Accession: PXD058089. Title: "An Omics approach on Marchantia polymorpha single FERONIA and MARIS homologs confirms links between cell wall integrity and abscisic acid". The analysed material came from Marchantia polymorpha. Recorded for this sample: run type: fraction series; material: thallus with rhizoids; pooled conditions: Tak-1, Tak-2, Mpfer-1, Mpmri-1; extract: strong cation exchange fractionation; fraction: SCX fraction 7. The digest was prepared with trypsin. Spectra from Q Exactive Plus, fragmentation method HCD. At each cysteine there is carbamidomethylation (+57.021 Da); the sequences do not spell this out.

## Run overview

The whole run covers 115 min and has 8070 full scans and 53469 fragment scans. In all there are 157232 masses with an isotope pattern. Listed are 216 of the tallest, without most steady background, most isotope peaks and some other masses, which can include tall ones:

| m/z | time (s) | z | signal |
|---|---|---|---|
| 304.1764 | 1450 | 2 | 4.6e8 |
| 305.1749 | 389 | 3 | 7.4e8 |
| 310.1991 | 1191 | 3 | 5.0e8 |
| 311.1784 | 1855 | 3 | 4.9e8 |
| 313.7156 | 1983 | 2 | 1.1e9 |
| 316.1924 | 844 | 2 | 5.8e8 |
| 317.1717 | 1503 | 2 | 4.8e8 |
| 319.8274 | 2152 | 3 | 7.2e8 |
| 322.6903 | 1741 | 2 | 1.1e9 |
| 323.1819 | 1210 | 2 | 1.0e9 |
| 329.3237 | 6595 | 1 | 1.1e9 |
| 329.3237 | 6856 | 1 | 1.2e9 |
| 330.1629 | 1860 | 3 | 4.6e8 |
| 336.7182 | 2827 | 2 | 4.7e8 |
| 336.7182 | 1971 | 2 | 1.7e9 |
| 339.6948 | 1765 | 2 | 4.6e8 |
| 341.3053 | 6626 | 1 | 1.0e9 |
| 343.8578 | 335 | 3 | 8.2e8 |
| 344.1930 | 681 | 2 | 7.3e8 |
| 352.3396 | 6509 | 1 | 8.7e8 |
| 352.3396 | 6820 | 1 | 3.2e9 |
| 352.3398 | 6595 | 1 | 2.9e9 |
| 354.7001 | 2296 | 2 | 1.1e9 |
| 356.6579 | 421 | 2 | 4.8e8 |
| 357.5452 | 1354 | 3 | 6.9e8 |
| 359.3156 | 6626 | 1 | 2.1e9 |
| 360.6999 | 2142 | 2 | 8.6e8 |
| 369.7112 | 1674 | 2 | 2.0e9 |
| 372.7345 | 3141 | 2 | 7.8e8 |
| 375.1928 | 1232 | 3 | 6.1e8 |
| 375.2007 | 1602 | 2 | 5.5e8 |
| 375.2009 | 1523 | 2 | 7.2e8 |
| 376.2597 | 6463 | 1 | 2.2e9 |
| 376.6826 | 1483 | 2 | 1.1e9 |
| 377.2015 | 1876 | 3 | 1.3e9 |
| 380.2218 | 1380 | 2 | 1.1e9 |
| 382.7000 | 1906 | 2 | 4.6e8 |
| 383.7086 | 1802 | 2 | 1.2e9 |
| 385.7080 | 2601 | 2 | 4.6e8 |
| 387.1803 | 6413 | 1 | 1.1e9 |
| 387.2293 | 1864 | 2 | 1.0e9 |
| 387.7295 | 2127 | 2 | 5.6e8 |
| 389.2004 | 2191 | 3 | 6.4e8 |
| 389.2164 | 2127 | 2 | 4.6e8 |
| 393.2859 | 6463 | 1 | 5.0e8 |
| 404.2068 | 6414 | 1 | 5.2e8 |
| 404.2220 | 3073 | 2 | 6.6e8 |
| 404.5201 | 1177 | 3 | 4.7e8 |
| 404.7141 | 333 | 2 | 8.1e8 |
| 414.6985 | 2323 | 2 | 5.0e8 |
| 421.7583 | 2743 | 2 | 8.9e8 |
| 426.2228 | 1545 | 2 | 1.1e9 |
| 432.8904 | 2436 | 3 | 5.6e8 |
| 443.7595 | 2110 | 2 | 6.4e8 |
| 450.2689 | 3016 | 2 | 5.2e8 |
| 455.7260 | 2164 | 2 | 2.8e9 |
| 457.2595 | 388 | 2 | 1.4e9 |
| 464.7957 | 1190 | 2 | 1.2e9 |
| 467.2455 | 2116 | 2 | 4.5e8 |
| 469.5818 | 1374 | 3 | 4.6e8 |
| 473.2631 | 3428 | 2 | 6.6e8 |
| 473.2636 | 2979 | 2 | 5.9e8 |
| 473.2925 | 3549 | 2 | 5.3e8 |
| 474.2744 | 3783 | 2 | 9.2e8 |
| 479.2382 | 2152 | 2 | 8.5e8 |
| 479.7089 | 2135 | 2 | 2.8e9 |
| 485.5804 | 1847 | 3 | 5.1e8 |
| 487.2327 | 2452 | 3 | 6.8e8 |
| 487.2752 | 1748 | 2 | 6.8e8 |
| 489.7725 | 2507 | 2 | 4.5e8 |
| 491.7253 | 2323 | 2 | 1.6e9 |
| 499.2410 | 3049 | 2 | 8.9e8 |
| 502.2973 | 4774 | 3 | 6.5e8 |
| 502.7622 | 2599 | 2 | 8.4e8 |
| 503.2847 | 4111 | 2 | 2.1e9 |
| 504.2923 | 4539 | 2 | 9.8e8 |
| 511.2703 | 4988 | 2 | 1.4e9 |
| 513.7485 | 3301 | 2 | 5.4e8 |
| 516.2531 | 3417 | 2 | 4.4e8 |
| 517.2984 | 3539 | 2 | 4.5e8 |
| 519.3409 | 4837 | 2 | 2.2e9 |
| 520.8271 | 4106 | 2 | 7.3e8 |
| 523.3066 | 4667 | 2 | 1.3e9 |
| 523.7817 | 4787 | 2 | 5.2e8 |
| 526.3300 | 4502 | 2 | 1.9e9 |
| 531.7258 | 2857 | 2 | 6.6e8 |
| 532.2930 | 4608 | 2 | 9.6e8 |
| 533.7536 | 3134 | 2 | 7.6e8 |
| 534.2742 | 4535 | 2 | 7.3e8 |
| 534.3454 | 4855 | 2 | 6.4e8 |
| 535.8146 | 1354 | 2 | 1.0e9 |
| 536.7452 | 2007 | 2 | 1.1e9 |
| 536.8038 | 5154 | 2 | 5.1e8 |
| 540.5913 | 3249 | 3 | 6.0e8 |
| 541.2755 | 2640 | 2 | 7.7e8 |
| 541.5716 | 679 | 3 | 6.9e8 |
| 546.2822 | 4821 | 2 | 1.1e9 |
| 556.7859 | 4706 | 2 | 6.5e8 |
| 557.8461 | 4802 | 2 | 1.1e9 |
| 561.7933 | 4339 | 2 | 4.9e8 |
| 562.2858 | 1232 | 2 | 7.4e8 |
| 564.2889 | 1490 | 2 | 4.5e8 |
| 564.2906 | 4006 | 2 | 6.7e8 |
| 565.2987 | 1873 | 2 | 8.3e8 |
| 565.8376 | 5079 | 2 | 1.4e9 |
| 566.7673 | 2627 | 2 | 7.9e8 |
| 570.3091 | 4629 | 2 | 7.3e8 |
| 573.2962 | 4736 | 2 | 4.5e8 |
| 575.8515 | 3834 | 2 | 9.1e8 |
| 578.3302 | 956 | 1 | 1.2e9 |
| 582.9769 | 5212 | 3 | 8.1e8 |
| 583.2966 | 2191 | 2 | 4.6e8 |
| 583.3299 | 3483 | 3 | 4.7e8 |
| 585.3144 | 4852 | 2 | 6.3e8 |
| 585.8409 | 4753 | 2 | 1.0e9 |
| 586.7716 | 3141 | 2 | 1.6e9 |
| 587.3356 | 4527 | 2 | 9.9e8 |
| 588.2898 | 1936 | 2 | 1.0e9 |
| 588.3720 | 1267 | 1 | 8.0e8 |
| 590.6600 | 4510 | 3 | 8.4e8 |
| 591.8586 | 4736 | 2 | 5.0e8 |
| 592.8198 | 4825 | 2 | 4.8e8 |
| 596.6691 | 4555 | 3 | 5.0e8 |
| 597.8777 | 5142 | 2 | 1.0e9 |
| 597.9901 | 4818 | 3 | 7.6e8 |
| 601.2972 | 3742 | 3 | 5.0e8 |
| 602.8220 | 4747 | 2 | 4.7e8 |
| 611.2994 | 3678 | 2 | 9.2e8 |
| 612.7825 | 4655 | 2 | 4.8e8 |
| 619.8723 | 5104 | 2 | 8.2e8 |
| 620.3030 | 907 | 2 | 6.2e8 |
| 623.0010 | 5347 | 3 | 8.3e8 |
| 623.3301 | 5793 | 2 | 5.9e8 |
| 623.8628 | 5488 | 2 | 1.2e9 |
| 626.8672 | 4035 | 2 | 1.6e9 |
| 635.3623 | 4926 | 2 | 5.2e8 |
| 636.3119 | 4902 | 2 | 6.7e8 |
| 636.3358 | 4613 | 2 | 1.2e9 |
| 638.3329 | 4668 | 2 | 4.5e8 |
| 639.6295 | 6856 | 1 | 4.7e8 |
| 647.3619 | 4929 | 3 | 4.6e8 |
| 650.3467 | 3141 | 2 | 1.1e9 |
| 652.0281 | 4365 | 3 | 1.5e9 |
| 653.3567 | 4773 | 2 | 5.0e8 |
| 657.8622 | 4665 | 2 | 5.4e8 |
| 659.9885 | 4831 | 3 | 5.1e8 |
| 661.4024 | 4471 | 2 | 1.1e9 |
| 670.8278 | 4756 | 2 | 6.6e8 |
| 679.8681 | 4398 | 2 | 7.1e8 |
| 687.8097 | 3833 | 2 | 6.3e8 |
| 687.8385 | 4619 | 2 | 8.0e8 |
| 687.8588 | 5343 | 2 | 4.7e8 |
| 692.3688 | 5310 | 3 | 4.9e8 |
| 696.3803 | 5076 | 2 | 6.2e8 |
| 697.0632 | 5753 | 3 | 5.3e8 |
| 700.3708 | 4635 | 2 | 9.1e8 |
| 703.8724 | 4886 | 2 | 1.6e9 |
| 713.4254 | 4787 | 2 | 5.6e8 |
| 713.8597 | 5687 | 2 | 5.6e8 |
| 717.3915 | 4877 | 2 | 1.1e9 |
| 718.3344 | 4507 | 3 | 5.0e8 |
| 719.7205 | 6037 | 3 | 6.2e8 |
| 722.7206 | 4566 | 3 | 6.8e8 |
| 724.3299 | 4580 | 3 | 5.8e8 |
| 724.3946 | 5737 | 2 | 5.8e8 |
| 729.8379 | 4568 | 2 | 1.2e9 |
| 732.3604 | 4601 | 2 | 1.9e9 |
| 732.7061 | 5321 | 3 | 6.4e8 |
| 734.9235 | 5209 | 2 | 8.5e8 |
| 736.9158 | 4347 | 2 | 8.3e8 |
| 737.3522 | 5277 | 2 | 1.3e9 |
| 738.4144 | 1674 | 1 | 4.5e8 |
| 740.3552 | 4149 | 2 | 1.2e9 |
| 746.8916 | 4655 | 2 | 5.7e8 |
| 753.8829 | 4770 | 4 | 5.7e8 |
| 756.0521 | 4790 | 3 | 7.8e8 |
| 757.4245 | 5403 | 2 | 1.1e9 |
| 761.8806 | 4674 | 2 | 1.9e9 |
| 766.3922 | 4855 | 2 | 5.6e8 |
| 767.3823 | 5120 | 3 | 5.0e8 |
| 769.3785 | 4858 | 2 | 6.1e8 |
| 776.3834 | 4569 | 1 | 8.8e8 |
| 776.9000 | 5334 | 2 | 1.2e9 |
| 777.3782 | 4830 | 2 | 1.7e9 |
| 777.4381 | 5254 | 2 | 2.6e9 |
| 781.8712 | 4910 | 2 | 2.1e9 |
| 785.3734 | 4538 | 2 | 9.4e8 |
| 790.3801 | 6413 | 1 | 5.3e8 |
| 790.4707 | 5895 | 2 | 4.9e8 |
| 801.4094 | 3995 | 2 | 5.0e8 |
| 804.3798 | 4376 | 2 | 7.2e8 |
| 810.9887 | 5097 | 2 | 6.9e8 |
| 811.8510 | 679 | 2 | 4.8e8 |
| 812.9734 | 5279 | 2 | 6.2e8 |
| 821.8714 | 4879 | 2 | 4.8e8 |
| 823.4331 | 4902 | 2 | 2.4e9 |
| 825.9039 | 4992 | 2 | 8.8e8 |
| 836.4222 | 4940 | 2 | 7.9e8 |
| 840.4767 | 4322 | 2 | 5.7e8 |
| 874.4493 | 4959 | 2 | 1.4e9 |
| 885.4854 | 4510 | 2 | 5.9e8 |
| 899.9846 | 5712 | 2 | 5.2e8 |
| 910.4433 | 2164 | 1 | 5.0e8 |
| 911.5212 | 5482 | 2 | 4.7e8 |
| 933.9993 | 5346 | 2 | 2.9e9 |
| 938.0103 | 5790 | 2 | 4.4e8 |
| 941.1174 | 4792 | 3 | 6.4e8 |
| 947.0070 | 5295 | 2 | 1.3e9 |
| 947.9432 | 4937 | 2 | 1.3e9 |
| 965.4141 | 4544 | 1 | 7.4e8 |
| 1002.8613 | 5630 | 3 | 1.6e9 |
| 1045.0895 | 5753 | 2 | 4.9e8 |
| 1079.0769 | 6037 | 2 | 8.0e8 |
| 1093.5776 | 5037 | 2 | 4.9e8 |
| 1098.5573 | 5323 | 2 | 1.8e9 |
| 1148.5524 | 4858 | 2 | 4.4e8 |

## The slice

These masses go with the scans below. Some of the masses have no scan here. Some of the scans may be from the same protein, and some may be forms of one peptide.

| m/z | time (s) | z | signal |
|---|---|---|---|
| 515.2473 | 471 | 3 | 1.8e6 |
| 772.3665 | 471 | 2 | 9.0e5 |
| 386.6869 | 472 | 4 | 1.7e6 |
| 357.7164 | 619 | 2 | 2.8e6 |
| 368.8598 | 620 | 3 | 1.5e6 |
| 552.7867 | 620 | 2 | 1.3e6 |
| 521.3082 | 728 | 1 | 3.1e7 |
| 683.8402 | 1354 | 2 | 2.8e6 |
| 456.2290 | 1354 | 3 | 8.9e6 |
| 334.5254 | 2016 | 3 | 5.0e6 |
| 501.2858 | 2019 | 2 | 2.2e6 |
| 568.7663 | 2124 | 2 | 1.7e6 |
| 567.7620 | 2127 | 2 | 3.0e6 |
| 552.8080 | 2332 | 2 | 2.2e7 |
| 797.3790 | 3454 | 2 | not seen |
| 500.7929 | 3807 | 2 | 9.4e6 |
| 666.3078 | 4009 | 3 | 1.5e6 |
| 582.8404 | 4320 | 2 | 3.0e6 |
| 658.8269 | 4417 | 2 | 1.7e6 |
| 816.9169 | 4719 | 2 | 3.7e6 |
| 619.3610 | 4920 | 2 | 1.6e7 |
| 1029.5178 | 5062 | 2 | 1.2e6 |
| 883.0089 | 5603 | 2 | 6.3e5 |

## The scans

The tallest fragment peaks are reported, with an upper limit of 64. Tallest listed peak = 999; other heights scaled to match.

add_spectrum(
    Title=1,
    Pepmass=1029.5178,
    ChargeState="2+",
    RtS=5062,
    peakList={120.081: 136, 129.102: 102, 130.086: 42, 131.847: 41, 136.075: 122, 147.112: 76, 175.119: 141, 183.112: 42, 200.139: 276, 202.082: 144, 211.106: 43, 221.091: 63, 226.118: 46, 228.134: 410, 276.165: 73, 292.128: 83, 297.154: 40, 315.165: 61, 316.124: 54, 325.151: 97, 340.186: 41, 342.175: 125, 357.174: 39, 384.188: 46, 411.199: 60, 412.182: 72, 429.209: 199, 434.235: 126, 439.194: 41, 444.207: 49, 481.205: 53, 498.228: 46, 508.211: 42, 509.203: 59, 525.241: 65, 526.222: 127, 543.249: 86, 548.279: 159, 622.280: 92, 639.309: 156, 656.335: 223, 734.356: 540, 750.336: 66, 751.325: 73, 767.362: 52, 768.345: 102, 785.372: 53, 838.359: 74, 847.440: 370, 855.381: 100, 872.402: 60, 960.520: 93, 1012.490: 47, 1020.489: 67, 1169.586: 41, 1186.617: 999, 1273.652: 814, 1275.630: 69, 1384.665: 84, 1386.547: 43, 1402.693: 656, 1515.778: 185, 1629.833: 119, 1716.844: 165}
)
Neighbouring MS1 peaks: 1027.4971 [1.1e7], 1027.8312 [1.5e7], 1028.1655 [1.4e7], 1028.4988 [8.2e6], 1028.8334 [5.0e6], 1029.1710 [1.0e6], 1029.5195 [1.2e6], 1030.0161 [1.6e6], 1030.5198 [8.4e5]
Interpreted peaks:
y1 +R	175.119
y2 +T	276.165
y4 +SA	434.235
y5 +N	548.279
y6 +W	734.356
y7 +I	847.440
y8 +I	960.520
y10 +PE	1186.617
y11 +S	1273.652
y12 +E	1402.693
y13 +L	1515.778
y14 +N	1629.833
y15 +S	1716.844
b2 +NL	228.134
b3 +N	342.175
b4 +S	429.209
b5 +N	543.249
b6 +L	656.335
b7 +E	785.372
b8 +S	872.402
y10-NH3	1169.586
b2-NH3	211.106
b3-NH3	325.151
b4-H2O	411.199
b4-NH3	412.182
b5-H2O	525.241
b5-NH3	526.222
b6-NH3	639.309
b7-H2O	767.362
b7-NH3	768.345
b8-NH3	855.381
a2	200.139
internal-NS	202.082
internal-LNS-H2O	297.154
internal-LNS	315.165
internal-NSN	316.124
internal-PEI	340.186
internal-NLE	357.174
internal-SNLE	444.207
ID: NLNSNLESPEIIWNSATR
Confidence in the match: very high, 99%

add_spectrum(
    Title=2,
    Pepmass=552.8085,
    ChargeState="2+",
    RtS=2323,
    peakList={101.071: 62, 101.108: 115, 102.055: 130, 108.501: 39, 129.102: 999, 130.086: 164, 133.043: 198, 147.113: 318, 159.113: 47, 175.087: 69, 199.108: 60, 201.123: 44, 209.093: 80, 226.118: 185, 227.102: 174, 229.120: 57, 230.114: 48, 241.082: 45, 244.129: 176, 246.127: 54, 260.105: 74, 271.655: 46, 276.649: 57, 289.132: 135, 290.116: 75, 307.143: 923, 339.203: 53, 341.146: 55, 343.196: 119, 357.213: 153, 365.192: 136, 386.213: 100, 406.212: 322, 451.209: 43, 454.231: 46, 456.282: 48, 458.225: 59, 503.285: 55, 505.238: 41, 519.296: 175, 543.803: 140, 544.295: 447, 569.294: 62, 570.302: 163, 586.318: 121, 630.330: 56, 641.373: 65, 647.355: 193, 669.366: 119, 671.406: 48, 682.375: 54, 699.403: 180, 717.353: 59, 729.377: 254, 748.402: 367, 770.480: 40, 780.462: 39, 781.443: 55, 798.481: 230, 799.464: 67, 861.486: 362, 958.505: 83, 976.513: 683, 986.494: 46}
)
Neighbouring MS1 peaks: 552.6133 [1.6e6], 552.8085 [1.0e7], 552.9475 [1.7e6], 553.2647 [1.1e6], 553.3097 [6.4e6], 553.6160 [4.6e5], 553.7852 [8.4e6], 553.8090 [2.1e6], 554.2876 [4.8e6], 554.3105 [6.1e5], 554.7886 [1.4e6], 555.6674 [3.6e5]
Interpreted peaks:
y1 +K	147.113
y2 +C	307.143
y3 +V	406.212
y4 +I	519.296
y5 +Q	647.355
y6 +T	748.402
y7 +L	861.486
y8 +D	976.513
b2 +KD	244.129
b3 +L	357.213
b5 +TQ	586.318
b6 +I	699.403
b8 +VC	958.505
y1-H2O	129.102
y1-NH3	130.086
y2-H2O	289.132
y2-NH3	290.116
y5-NH3	630.330
b2-H2O	226.118
b2-NH3	227.102
b3-H2O	339.203
b5-NH3	569.294
b6-NH3	682.375
b7-H2O	780.462
b7-NH3	781.443
a1	101.108
a6	671.406
precursor-H2O^2+	543.803
precursor-NH3^2+	544.295
internal-DL-CO	201.123
internal-DL	229.120
internal-TQ	230.114
internal-VC	260.105
internal-LTQ	343.196
internal-LTQI	456.282
internal-DLTQ	458.225
imm(Q)	101.071
imm(C(cam))	133.043
ID: KDLTQIVCK
Confidence in the match: very high, 99%

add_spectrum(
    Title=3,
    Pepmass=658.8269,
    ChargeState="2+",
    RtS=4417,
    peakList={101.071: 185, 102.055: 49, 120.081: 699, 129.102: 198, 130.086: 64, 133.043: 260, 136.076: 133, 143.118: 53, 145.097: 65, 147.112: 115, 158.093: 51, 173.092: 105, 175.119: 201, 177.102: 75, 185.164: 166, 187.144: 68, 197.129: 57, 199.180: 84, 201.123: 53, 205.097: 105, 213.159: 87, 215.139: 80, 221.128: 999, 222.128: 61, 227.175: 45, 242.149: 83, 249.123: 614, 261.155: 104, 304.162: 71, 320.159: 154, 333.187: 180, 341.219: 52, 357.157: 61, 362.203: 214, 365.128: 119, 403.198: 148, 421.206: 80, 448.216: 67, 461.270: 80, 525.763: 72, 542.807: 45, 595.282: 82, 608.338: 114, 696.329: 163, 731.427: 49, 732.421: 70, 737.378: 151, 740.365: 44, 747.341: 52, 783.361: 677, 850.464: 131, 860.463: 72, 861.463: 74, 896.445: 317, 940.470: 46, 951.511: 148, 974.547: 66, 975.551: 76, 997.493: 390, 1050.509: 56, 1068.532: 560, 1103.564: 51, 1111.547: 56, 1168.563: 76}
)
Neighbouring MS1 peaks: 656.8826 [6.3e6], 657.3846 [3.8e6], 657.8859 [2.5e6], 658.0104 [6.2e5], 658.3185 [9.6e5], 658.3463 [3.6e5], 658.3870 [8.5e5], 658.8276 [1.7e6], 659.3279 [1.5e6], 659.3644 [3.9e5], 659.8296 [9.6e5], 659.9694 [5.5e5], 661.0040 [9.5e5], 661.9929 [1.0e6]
Interpreted peaks:
y1 +R	175.119
y3 +SA	333.187
y4 +D	448.216
y5 +F	595.282
y6 +T	696.329
y7 +S	783.361
y8 +L	896.445
y9 +T	997.493
y10 +A	1068.532
b2 +TF	249.123
b3 +A	320.159
b4 +T	421.206
y1-NH3	158.093
y10-H2O	1050.509
y10-H2O^2+	525.763
b4-H2O	403.198
a2	221.128
internal-AT-CO	145.097
internal-AT	173.092
internal-TL-CO	187.144
internal-TL-H2O	197.129
internal-LS	201.123
internal-TL	215.139
imm(F)	120.081
a2 13C	222.128
ID: TFATLSTFDSAR
Confidence in the match: very high, 99%

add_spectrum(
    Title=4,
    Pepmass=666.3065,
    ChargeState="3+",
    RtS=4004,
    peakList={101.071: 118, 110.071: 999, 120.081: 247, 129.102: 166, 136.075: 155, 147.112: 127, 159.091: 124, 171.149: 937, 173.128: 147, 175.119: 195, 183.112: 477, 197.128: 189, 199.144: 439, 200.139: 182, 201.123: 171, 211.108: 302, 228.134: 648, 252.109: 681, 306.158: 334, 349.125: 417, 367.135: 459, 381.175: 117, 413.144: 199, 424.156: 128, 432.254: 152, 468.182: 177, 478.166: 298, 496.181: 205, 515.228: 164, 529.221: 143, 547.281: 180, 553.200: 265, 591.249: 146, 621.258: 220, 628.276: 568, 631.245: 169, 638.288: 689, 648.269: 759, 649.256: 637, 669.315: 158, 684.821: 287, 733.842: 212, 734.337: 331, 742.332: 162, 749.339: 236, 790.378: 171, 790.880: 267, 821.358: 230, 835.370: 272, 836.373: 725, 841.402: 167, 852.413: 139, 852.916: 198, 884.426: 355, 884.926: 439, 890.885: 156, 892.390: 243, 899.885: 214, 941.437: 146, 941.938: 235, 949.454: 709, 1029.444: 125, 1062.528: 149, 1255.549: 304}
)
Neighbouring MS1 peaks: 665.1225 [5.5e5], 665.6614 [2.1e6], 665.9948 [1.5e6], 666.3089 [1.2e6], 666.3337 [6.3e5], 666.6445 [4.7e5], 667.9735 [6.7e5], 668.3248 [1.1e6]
Interpreted peaks:
y1 +R	175.119
y2 +M	306.158
y7	821.358
y8 +A	892.390
y9 +H	1029.444
y9^2+	515.228
y11 +PE	1255.549
y11^2+	628.276
y12^2+ +L	684.821
y13^2+ +D	742.332
y14^2+ +W	835.370
y15^2+ +E	899.885
b2 +VV	199.144
y15-H2O^2+	890.885
a2	171.149
imm(Q)	101.071
imm(H)	110.071
imm(W)	159.091
ID: VVEWDLPEHASGQQDMR
Confidence in the match: high, 90%
Another precursor seems to contribute: LNSTLEM[+15.9949]QILSSDDREK, charge 3, m/z 665.66; its peaks: y1 147.112, b2 228.134, y3 432.254, y4 547.281, y6 749.339, y7 836.373, y8 949.454

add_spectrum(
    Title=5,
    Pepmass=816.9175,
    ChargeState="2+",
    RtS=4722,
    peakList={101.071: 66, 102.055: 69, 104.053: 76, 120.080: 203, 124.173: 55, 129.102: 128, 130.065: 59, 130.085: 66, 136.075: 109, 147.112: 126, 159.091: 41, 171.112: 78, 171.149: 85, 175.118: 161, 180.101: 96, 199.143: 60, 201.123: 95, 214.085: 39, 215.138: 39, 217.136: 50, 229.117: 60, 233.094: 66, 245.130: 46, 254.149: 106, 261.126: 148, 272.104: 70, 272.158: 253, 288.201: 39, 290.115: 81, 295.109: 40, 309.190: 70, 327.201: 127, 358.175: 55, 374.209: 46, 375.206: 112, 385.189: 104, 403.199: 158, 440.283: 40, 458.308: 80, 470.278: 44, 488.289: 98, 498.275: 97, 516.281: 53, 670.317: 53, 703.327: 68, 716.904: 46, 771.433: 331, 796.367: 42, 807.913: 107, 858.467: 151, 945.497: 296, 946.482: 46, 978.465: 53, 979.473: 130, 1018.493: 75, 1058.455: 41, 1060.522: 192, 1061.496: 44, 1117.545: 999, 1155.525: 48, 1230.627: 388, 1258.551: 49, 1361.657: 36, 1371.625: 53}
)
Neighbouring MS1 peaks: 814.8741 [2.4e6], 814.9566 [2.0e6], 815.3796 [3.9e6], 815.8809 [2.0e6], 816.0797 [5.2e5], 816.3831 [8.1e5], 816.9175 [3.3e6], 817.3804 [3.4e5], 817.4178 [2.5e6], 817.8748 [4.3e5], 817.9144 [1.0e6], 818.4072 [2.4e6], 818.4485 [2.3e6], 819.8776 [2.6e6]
Interpreted peaks:
y1 +R	175.118
y2 +L	288.201
y4 +GL	458.308
y7 +PSE	771.433
y8 +S	858.467
y9 +S	945.497
y10 +D	1060.522
y11 +G	1117.545
y12 +L	1230.627
y13 +M	1361.657
b2 +LG	171.112
b3 +T	272.158
b4 +M	403.199
b5 +L	516.281
b3-H2O	254.149
b4-H2O	385.189
b5-H2O	498.275
b7-H2O	670.317
a4	375.206
a5	488.289
precursor-H2O^2+	807.913
internal-ML-CO	217.136
internal-TM	233.094
internal-ML	245.130
internal-GTM-H2O	272.104
internal-GTM	290.115
imm(E)	102.055
imm(M)	104.053
ID: LGTMLGDSSPSEGLLR
Confidence in the match: very high, 99%

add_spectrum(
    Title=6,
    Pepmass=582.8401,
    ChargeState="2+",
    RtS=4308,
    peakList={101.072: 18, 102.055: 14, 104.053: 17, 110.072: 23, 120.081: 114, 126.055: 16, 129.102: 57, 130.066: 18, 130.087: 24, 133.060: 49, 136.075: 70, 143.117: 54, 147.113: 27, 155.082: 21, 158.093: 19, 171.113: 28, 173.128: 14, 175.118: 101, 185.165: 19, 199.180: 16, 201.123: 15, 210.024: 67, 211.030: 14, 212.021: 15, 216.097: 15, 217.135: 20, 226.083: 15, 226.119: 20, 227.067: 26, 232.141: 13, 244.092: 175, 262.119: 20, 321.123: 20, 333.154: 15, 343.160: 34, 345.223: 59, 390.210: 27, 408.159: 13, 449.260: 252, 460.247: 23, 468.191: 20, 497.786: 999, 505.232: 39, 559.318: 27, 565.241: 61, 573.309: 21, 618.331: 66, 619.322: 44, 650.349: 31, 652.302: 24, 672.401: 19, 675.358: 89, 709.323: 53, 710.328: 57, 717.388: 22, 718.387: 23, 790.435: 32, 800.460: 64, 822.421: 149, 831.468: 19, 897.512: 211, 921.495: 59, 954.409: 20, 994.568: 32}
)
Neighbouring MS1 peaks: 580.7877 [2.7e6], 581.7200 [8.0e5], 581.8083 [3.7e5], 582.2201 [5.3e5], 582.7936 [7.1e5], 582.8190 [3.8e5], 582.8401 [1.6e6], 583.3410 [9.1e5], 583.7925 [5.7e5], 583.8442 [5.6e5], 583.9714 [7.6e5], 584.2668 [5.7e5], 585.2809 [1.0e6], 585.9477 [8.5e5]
Interpreted peaks:
y1 +R	175.118
y3 +VA	345.223
y4 +D	460.247
y5 +V	559.318
y6 +L	672.401
y8 +GA	800.460
y9 +P	897.512
y9^2+	449.260
y10 +P	994.568
y10^2+	497.786
b2 +GL	171.113
y1-NH3	158.093
a2	143.117
internal-PG	155.082
internal-PGA	226.119
ID: GLPPGALVDVAR
Confidence in the match: very high, 99%
Another precursor seems to contribute: DQVFGPFAQR, charge 2, m/z 582.79; its peaks: b2 244.092, b3 343.160, y5 618.331, y6 675.358, y7 822.421, y8 921.495

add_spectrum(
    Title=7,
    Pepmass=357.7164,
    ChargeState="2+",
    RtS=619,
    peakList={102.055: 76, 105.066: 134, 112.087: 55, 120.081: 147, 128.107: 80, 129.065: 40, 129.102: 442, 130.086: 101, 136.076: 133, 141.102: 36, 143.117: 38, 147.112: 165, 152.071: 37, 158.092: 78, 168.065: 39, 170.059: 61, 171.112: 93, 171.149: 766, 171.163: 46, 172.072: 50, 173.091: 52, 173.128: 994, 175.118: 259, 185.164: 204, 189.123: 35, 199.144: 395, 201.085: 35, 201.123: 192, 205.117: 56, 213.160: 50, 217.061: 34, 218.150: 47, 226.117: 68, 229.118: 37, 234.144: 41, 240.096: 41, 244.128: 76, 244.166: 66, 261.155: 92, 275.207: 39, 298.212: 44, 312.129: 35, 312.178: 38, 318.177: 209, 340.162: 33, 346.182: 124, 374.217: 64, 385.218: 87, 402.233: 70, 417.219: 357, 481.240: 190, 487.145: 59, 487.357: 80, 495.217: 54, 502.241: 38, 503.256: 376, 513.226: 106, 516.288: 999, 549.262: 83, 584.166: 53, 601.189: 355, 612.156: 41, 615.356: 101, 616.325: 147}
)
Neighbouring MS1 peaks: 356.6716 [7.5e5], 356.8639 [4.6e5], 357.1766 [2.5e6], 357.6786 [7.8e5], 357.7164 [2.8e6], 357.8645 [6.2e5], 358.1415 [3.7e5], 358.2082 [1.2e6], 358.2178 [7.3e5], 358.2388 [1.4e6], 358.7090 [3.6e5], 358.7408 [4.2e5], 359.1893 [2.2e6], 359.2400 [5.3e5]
Interpreted peaks:
y1 +R	175.118
y3 +GN	346.182
y4 +A	417.219
y5 +V	516.288
y6 +V	615.356
b2 +VV	199.144
b3 +V	298.212
y1-NH3	158.092
a2	171.149
imm(R-NH3)	112.087
ID: VVVAGNR
Confidence in the match: very high, 98%

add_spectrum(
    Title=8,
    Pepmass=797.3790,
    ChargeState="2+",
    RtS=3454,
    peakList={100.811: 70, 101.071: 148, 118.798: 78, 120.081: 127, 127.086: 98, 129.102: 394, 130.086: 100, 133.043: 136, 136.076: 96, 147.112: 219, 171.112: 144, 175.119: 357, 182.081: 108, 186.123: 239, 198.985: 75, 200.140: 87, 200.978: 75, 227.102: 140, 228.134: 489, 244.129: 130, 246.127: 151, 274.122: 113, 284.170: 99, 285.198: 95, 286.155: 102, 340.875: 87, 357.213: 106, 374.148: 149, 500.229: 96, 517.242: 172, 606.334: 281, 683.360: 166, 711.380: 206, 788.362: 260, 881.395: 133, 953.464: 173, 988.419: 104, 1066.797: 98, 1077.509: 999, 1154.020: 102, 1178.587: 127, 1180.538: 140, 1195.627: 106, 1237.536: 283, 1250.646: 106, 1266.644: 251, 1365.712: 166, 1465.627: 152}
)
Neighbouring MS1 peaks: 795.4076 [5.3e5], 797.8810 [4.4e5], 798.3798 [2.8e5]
Interpreted peaks:
y1 +R	175.119
y6	606.334
y8 +CD	881.395
y10 +PV	1077.509
y11 +C	1237.536
b2 +KD	244.129
b3 +L	357.213
b4 +C	517.242
b8	988.419
b2-NH3	227.102
precursor-H2O^2+	788.362
imm(F)	120.081
imm(C(cam))	133.043
ID: KDLCPVCDGAGFVR
Confidence in the match: high, 90%

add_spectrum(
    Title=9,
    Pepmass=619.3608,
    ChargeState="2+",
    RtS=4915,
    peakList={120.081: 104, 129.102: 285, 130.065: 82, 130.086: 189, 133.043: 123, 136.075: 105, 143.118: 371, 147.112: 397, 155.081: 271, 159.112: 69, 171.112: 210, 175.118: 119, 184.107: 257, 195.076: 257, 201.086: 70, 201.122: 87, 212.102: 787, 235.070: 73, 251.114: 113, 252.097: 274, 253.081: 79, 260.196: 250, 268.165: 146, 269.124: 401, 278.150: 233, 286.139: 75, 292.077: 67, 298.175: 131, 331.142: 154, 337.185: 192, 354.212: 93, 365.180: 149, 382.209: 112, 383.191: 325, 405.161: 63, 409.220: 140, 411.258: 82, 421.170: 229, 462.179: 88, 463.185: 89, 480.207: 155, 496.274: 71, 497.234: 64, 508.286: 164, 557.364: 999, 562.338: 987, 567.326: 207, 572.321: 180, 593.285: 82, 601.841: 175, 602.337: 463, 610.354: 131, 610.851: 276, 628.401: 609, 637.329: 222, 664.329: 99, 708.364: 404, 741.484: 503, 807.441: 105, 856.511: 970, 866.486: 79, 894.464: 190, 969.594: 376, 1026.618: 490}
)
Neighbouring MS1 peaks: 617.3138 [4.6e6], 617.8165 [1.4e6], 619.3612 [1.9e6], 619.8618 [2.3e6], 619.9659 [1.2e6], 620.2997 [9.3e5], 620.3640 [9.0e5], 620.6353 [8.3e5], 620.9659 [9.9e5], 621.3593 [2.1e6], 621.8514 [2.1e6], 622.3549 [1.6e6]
Interpreted peaks:
y1 +K	147.112
y2 +L	260.196
y5 +PSL	557.364
y6 +A	628.401
y7 +L	741.484
y8 +D	856.511
y9 +L	969.594
y10 +G	1026.618
y11^2+ +P	562.338
b2 +NP	212.102
b3 +G	269.124
b4 +L	382.209
b5 +D	497.234
y1-H2O	129.102
y1-NH3	130.086
b2-NH3	195.076
b3-H2O	251.114
b3-NH3	252.097
b4-NH3	365.180
b5-NH3	480.207
b7-NH3	664.329
a2	184.107
a4	354.212
precursor-H2O^2+	610.354
precursor-NH3^2+	610.851
internal-GL-CO	143.118
internal-PG	155.081
internal-GL	171.112
internal-SL	201.122
internal-PGL	268.165
internal-GLD	286.139
internal-PSL	298.175
internal-PGLD	383.191
internal-PSLL	411.258
internal-PGLDL	496.274
ID: NPGLDLAPSLLK
Confidence in the match: very high, 99%

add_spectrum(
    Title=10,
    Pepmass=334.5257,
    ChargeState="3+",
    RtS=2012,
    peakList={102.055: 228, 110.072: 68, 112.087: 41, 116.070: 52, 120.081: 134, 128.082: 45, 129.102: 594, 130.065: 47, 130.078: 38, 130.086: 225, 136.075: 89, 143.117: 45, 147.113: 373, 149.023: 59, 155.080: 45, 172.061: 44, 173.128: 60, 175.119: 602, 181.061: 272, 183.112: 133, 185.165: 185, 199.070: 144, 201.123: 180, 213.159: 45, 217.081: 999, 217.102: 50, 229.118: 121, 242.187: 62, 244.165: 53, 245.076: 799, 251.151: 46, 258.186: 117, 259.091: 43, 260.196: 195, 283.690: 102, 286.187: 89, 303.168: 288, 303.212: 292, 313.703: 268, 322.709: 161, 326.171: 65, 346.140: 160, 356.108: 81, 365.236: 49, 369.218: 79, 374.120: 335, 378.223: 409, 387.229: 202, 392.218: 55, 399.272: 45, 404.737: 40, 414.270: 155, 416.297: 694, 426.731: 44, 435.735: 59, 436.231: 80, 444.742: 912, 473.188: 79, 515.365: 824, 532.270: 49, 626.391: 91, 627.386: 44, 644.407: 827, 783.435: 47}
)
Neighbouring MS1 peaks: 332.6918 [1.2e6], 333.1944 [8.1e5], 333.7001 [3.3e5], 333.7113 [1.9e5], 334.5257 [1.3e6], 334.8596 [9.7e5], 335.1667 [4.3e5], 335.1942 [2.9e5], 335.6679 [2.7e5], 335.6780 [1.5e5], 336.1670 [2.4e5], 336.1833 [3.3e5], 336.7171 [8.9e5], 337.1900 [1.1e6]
Interpreted peaks:
y1 +R	175.119
y2 +K	303.212
y3 +L	416.297
y4 +V	515.365
y4^2+	258.186
y5 +E	644.407
y5^2+	322.709
y6^2+ +E	387.229
y7^2+ +D	444.742
b2 +ID	229.118
y2-NH3	286.187
y3-NH3	399.272
y5-H2O	626.391
y5-NH3	627.386
y5-H2O^2+	313.703
y6-H2O^2+	378.223
y7-H2O^2+	435.735
y7-NH3^2+	436.231
a2	201.123
internal-VL-CO	185.165
internal-VL	213.159
internal-DE-CO	217.081
internal-LK	242.187
internal-DE	245.076
internal-EE	259.091
internal-DEE-H2O	356.108
internal-DEE	374.120
internal-DEEV	473.188
imm(E)	102.055
imm(R-NH3)	112.087
ID: IDEEVLKR
Confidence in the match: very high, 99%

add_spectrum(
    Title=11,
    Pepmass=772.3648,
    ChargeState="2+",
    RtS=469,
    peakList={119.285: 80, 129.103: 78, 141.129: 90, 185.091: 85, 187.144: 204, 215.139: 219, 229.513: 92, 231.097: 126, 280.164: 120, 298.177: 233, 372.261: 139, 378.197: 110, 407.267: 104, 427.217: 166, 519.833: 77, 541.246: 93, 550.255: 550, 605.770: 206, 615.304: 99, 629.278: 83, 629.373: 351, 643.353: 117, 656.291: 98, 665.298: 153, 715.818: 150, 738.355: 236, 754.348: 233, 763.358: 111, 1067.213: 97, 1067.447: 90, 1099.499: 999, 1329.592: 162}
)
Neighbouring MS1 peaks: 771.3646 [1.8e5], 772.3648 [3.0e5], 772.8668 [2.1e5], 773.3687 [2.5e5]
Interpreted peaks:
y4	378.197
y6 +HK	643.353
y10	1099.499
y10^2+	550.255
y12 +TE	1329.592
y12^2+	665.298
y13^2+ +T	715.818
b2 +IT	215.139
y1-H2O	129.103
y10-H2O^2+	541.246
y11-H2O^2+	605.770
y12-H2O^2+	656.291
b3-H2O	298.177
b4-H2O	427.217
a2	187.144
precursor-H2O^2+	763.358
internal-TE	231.097
ID: ITTEPDEDHKGSSK
Confidence in the match: high, 90%

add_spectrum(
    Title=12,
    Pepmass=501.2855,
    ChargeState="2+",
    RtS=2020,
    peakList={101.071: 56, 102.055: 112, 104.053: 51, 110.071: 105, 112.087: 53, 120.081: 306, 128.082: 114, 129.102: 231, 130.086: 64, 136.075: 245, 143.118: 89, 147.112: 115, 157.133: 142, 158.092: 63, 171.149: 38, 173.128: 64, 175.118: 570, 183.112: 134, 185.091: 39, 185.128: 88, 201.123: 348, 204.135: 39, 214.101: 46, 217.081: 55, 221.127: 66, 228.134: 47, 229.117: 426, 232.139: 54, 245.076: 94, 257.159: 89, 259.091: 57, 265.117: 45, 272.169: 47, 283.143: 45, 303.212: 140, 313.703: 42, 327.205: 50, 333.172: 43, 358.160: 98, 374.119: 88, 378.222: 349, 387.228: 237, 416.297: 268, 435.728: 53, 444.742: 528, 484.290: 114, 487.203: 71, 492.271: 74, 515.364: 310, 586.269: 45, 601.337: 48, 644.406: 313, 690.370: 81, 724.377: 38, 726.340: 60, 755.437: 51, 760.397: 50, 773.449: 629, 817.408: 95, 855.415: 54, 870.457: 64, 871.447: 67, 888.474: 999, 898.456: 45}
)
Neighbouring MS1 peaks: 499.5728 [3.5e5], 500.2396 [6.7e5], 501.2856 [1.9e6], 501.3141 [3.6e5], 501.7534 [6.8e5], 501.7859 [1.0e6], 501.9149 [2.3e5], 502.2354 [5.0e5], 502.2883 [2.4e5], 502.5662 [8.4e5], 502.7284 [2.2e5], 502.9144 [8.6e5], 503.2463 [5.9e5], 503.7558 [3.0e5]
The same neutral mass as scan 10, at another charge and at about the same time. Shared peaks include that scan's b2, y1, y2, y3, y4, y5, y6^2+ and y7^2+.
Interpreted peaks:
y1 +R	175.118
y2 +K	303.212
y3 +L	416.297
y4 +V	515.364
y5 +E	644.406
y6 +E	773.449
y6^2+	387.228
y7 +D	888.474
y7^2+	444.742
b2 +ID	229.117
b3 +E	358.160
b4 +E	487.203
b5 +V	586.269
y1-NH3	158.092
y5-H2O^2+	313.703
y6-H2O	755.437
y6-H2O^2+	378.222
y7-H2O	870.457
y7-NH3	871.447
a2	201.123
internal-DE-CO	217.081
internal-DE	245.076
internal-EE	259.091
internal-DEE	374.119
imm(E)	102.055
imm(R-NH3)	112.087
ID: IDEEVLKR
Confidence in the match: very high, 99%

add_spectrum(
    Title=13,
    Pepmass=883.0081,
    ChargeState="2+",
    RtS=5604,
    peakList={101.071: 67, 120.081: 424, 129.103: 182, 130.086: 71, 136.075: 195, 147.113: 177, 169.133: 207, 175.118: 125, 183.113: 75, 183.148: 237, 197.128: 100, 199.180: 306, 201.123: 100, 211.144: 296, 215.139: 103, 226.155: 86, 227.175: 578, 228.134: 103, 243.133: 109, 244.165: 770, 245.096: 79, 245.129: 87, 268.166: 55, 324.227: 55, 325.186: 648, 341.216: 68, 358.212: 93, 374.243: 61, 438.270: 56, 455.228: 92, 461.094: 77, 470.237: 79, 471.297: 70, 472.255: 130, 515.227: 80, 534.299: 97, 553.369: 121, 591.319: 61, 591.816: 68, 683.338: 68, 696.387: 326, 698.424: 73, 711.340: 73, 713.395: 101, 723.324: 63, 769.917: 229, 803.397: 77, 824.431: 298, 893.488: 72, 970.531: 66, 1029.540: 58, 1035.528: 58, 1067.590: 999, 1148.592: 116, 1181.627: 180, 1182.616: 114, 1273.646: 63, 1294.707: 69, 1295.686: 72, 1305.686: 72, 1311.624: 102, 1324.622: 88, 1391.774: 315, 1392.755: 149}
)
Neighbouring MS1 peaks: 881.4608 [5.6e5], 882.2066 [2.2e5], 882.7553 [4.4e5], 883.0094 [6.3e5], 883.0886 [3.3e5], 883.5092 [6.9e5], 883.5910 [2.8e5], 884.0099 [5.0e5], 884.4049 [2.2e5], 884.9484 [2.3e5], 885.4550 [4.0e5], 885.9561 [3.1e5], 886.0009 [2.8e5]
Interpreted peaks:
y1 +K	147.113
y2 +P	244.165
y5 +PVI	553.369
y6 +C	713.395
y9 +GSI	970.531
y10 +P	1067.590
y10^2+	534.299
y11 +N	1181.627
y11^2+	591.319
y12 +L	1294.707
y13 +P	1391.774
y13^2+	696.387
y14^2+ +F	769.917
b2 +IL	227.175
b3 +F	374.243
b4 +P	471.297
b6 +LN	698.424
y1-H2O	129.103
y1-NH3	130.086
y2-H2O	226.155
a2	199.180
internal-PV-CO	169.133
internal-SI-H2O	183.113
internal-PL-CO	183.148
internal-PV	197.128
internal-SI	201.123
internal-PL	211.144
internal-LN	228.134
internal-FP	245.129
internal-PLN	325.186
internal-LFP	358.212
internal-FPLN	472.255
internal-PGSIC	515.227
imm(F)	120.081
y11^2+ 13C	591.816
ID: ILFPLNPGSICPVIPK
Confidence in the match: very high, 99%

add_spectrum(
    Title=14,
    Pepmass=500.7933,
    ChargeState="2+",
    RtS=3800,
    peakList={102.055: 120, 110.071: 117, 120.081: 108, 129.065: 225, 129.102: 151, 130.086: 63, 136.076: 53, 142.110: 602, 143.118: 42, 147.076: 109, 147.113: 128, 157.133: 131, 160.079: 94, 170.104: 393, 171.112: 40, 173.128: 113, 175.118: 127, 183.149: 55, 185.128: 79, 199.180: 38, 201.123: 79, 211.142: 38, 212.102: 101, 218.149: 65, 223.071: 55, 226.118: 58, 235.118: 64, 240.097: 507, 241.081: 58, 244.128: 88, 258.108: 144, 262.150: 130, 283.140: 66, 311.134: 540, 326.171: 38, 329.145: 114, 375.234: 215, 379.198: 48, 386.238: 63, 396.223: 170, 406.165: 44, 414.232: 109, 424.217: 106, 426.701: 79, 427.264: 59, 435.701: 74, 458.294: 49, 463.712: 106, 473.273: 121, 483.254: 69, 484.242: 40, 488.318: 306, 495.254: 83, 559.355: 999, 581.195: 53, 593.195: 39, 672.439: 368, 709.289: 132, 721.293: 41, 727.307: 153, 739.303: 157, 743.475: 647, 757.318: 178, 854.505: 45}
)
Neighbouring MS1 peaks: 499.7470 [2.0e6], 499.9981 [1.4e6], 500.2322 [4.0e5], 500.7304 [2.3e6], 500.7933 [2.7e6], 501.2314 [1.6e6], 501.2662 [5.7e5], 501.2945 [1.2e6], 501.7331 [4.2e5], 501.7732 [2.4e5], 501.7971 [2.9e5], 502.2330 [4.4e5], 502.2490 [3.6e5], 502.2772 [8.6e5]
Interpreted peaks:
y1 +R	175.118
y2 +S	262.150
y3 +L	375.234
y4 +L	488.318
y5 +A	559.355
y6 +I	672.439
y7 +A	743.475
b2 +EQ	258.108
b3 +A	329.145
y8-NH3	854.505
y8-H2O^2+	427.264
b2-H2O	240.097
b2-NH3	241.081
b3-H2O	311.134
b4-H2O	424.217
b5-H2O	495.254
a1	102.055
internal-AI-CO	157.133
internal-LS-CO	173.128
internal-AI	185.128
internal-LS	201.123
ID: EQAIALLSR
Confidence in the match: very high, 99%

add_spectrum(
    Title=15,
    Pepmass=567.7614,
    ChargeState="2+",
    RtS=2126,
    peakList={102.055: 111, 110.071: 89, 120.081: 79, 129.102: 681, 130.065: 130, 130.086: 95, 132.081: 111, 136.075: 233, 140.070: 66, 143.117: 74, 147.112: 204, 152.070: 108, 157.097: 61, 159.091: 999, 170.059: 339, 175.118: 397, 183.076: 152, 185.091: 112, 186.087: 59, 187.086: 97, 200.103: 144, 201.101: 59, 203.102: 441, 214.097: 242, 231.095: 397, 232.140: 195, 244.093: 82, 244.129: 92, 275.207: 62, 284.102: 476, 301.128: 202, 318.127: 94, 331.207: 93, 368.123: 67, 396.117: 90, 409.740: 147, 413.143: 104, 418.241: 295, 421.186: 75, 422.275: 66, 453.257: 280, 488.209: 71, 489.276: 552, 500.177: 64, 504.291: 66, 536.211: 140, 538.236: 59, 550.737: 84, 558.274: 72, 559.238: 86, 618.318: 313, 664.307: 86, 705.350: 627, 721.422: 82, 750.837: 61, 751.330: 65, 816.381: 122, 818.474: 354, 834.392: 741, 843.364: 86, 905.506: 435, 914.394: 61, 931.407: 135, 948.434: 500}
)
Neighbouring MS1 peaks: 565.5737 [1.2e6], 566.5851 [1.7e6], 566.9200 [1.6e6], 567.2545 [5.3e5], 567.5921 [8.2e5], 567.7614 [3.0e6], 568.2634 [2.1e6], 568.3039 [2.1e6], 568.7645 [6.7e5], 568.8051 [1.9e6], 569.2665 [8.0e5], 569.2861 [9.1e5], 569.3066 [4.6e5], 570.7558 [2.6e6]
Interpreted peaks:
y1 +R	175.118
y2 +G	232.140
y3 +V	331.207
y4 +S	418.241
y5 +A	489.276
y6 +E	618.318
y7 +S	705.350
y8 +E	834.392
y9 +N	948.434
b2 +WN	301.128
y8-H2O	816.381
y9-NH3	931.407
b2-NH3	284.102
b3-NH3	413.143
b4-NH3	500.177
internal-VG-CO	129.102
internal-VG	157.097
internal-NE	244.093
internal-SVG	244.129
imm(E)	102.055
imm(W)	159.091
ID: WNESEASVGR
Confidence in the match: very high, 99%
Another precursor seems to contribute: TESPAEVFKK, charge 2, m/z 568.30; its peaks: y1 147.112, b2 231.095, y2 275.207, b3 318.127, y3 422.275, y6 721.422, y7 818.474, y8 905.506

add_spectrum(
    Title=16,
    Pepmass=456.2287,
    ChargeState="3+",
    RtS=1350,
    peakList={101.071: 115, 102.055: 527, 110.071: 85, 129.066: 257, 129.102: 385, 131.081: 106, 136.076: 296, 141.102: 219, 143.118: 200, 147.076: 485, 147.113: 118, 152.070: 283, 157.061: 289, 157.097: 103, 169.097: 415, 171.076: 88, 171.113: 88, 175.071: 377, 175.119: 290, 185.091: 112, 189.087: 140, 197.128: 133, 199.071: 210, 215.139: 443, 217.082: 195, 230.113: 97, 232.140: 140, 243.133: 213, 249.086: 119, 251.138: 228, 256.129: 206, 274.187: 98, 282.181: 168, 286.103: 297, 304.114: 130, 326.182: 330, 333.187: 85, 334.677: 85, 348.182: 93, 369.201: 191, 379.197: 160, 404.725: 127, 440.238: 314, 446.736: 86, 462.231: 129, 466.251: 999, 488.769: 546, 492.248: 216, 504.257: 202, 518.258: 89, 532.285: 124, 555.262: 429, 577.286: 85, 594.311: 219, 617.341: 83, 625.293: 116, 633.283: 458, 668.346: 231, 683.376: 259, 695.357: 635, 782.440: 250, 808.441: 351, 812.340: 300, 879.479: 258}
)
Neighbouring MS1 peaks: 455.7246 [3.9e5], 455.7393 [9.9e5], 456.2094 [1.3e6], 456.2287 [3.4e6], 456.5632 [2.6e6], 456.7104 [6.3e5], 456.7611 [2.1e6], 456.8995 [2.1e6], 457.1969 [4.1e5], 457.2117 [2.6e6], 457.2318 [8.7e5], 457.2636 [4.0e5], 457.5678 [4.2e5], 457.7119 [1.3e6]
Interpreted peaks:
y1 +R	175.119
y2 +G	232.140
y3 +H	369.201
y4 +P	466.251
y5 +Q	594.311
y6 +T	695.357
y6^2+	348.182
y7 +L	808.441
y7^2+	404.725
y8 +A	879.479
y8^2+	440.238
y9^2+ +P	488.769
y10^2+ +S	532.285
b2 +SS	175.071
b3 +E	304.114
y5-NH3	577.286
b2-H2O	157.061
b3-H2O	286.103
a2	147.076
internal-SPA	256.129
internal-PAL	282.181
imm(Q)	101.071
imm(E)	102.055
imm(H)	110.071
ID: SSESPALTQPHGR
Confidence in the match: very high, 99%

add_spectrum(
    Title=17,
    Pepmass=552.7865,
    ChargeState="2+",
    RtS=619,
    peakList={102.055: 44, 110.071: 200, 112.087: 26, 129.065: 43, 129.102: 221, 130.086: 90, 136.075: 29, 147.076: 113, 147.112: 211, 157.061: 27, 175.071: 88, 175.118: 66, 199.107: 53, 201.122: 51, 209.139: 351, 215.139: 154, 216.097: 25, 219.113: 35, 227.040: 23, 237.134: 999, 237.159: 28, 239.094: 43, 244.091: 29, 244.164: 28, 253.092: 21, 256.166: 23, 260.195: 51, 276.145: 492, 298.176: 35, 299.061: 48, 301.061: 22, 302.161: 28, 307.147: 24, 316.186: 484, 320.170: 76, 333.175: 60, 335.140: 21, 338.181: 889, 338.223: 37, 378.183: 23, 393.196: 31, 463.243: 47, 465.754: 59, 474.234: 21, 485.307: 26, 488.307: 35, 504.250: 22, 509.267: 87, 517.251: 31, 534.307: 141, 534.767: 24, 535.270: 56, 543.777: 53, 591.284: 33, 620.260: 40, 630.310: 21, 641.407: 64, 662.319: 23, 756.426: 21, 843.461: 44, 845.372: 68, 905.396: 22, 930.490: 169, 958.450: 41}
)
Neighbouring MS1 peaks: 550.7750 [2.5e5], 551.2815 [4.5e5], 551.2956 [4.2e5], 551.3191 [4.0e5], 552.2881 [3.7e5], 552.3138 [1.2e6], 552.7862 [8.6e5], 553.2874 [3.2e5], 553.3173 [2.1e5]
Interpreted peaks:
y1 +K	147.112
y2 +I	260.195
y4 +PQ	485.307
y5 +R	641.407
y6 +D	756.426
y7 +S	843.461
y8 +S	930.490
y8^2+	465.754
y9^2+ +S	509.267
b2 +SS	175.071
b6	620.260
b8 +PQ	845.372
b9 +I	958.450
y1-H2O	129.102
y1-NH3	130.086
b2-H2O	157.061
b3-H2O	244.091
a2	147.076
precursor-H2O^2+	543.777
imm(R-NH3)	112.087
ID: SSSSDRPQIK
Confidence in the match: very high, 99%

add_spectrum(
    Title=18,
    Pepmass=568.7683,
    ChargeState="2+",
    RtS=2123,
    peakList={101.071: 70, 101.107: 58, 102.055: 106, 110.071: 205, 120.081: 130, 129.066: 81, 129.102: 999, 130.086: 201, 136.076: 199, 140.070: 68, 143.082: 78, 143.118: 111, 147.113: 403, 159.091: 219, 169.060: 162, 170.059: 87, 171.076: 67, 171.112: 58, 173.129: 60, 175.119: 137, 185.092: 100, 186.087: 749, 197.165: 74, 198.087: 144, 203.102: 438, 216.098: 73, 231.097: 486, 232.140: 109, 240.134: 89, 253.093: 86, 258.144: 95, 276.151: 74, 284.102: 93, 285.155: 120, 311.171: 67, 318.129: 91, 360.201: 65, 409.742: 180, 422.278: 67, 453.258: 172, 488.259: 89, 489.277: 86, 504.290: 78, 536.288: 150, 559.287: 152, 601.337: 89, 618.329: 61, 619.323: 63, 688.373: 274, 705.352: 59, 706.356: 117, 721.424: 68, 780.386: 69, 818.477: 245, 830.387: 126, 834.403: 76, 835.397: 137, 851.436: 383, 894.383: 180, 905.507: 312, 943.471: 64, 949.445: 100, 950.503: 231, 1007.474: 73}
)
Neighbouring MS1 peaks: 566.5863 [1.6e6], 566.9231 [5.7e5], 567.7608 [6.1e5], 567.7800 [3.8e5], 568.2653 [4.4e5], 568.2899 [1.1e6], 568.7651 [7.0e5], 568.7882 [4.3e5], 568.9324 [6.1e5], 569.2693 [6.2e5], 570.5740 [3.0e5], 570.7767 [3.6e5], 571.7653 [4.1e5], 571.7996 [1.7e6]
Interpreted peaks:
y1 +R	175.119
y2 +G	232.140
y5 +ASV	489.277
y7 +SE	705.352
b2-NH3	284.102
imm(E)	102.055
imm(W)	159.091
y7 13C	706.356
ID: WNESEASVGR via the M+2 peak
Confidence in the match: high, 90%

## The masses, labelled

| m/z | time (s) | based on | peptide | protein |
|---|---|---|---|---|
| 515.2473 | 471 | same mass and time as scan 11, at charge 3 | ITTEPDEDHKGSSK | J domain-containing protein (A0A176VRN1) |
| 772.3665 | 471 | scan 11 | ITTEPDEDHKGSSK | J domain-containing protein (A0A176VRN1) |
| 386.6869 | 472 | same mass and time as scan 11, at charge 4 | ITTEPDEDHKGSSK | J domain-containing protein (A0A176VRN1) |
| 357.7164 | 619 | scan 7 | VVVAGNR | J domain-containing protein (A0A176VRN1) |
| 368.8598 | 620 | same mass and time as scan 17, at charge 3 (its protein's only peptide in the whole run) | SSSSDRPQIK | Uncharacterized protein (A0A176VVK0) (rests on one peptide) |
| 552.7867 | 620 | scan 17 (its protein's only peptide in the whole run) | SSSSDRPQIK | Uncharacterized protein (A0A176VVK0) (rests on one peptide) |
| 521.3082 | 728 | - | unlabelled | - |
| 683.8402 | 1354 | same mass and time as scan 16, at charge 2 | SSESPALTQPHGR | GST C-terminal domain-containing protein (A0A176VKD6) |
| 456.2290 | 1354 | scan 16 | SSESPALTQPHGR | GST C-terminal domain-containing protein (A0A176VKD6) |
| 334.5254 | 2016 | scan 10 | IDEEVLKR | J domain-containing protein (A0A176VRN1) |
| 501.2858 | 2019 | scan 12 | IDEEVLKR | J domain-containing protein (A0A176VRN1) |
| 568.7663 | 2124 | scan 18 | WNESEASVGR via the M+2 peak | J domain-containing protein (A0A176VRN1) |
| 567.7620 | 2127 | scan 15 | WNESEASVGR | J domain-containing protein (A0A176VRN1) |
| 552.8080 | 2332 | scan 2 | KDLTQIVCK | Uncharacterized protein (A0A176WEB0) |
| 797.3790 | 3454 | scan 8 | KDLCPVCDGAGFVR | Uncharacterized protein (A0A176WEB0) |
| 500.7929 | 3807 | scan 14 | EQAIALLSR | MalT-like TPR region domain-containing protein (A0A2R6WUZ1) |
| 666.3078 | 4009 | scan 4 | VVEWDLPEHASGQQDMR | J domain-containing protein (A0A176VRN1) |
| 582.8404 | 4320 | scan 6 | GLPPGALVDVAR | GST C-terminal domain-containing protein (A0A176VKD6) |
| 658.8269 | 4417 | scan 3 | TFATLSTFDSAR | J domain-containing protein (A0A176VRN1) |
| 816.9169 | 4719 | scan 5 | LGTMLGDSSPSEGLLR | J domain-containing protein (A0A176VRN1) |
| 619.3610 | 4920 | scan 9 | NPGLDLAPSLLK | GST C-terminal domain-containing protein (A0A176VKD6) |
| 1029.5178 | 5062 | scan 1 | NLNSNLESPEIIWNSATR | J domain-containing protein (A0A176VRN1) |
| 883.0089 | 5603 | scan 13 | ILFPLNPGSICPVIPK | GST C-terminal domain-containing protein (A0A176VKD6) |

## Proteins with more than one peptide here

- Scans 1, 3, 4, 5, 7, 10, 11, 12, 15 and 18: 8 peptides of J domain-containing protein (AXG93_285s1490, A0A176VRN1). These scans cover residues 1618-1631, 1636-1643, 1801-1812, 1937-1970, 2324-2340, 2524-2530 and 2568-2577 of its 2677 residues.
- Scans 2 and 8: 2 peptides of Uncharacterized protein (AXG93_942s1090, A0A176WEB0). These scans cover residues 89-102 and 116-124 of its 148 residues.
- Scans 6, 9, 13 and 16: 4 peptides of GST C-terminal domain-containing protein (AXG93_1748s1060, A0A176VKD6). These scans cover residues 72-83, 248-259 and 382-410 of its 422 residues.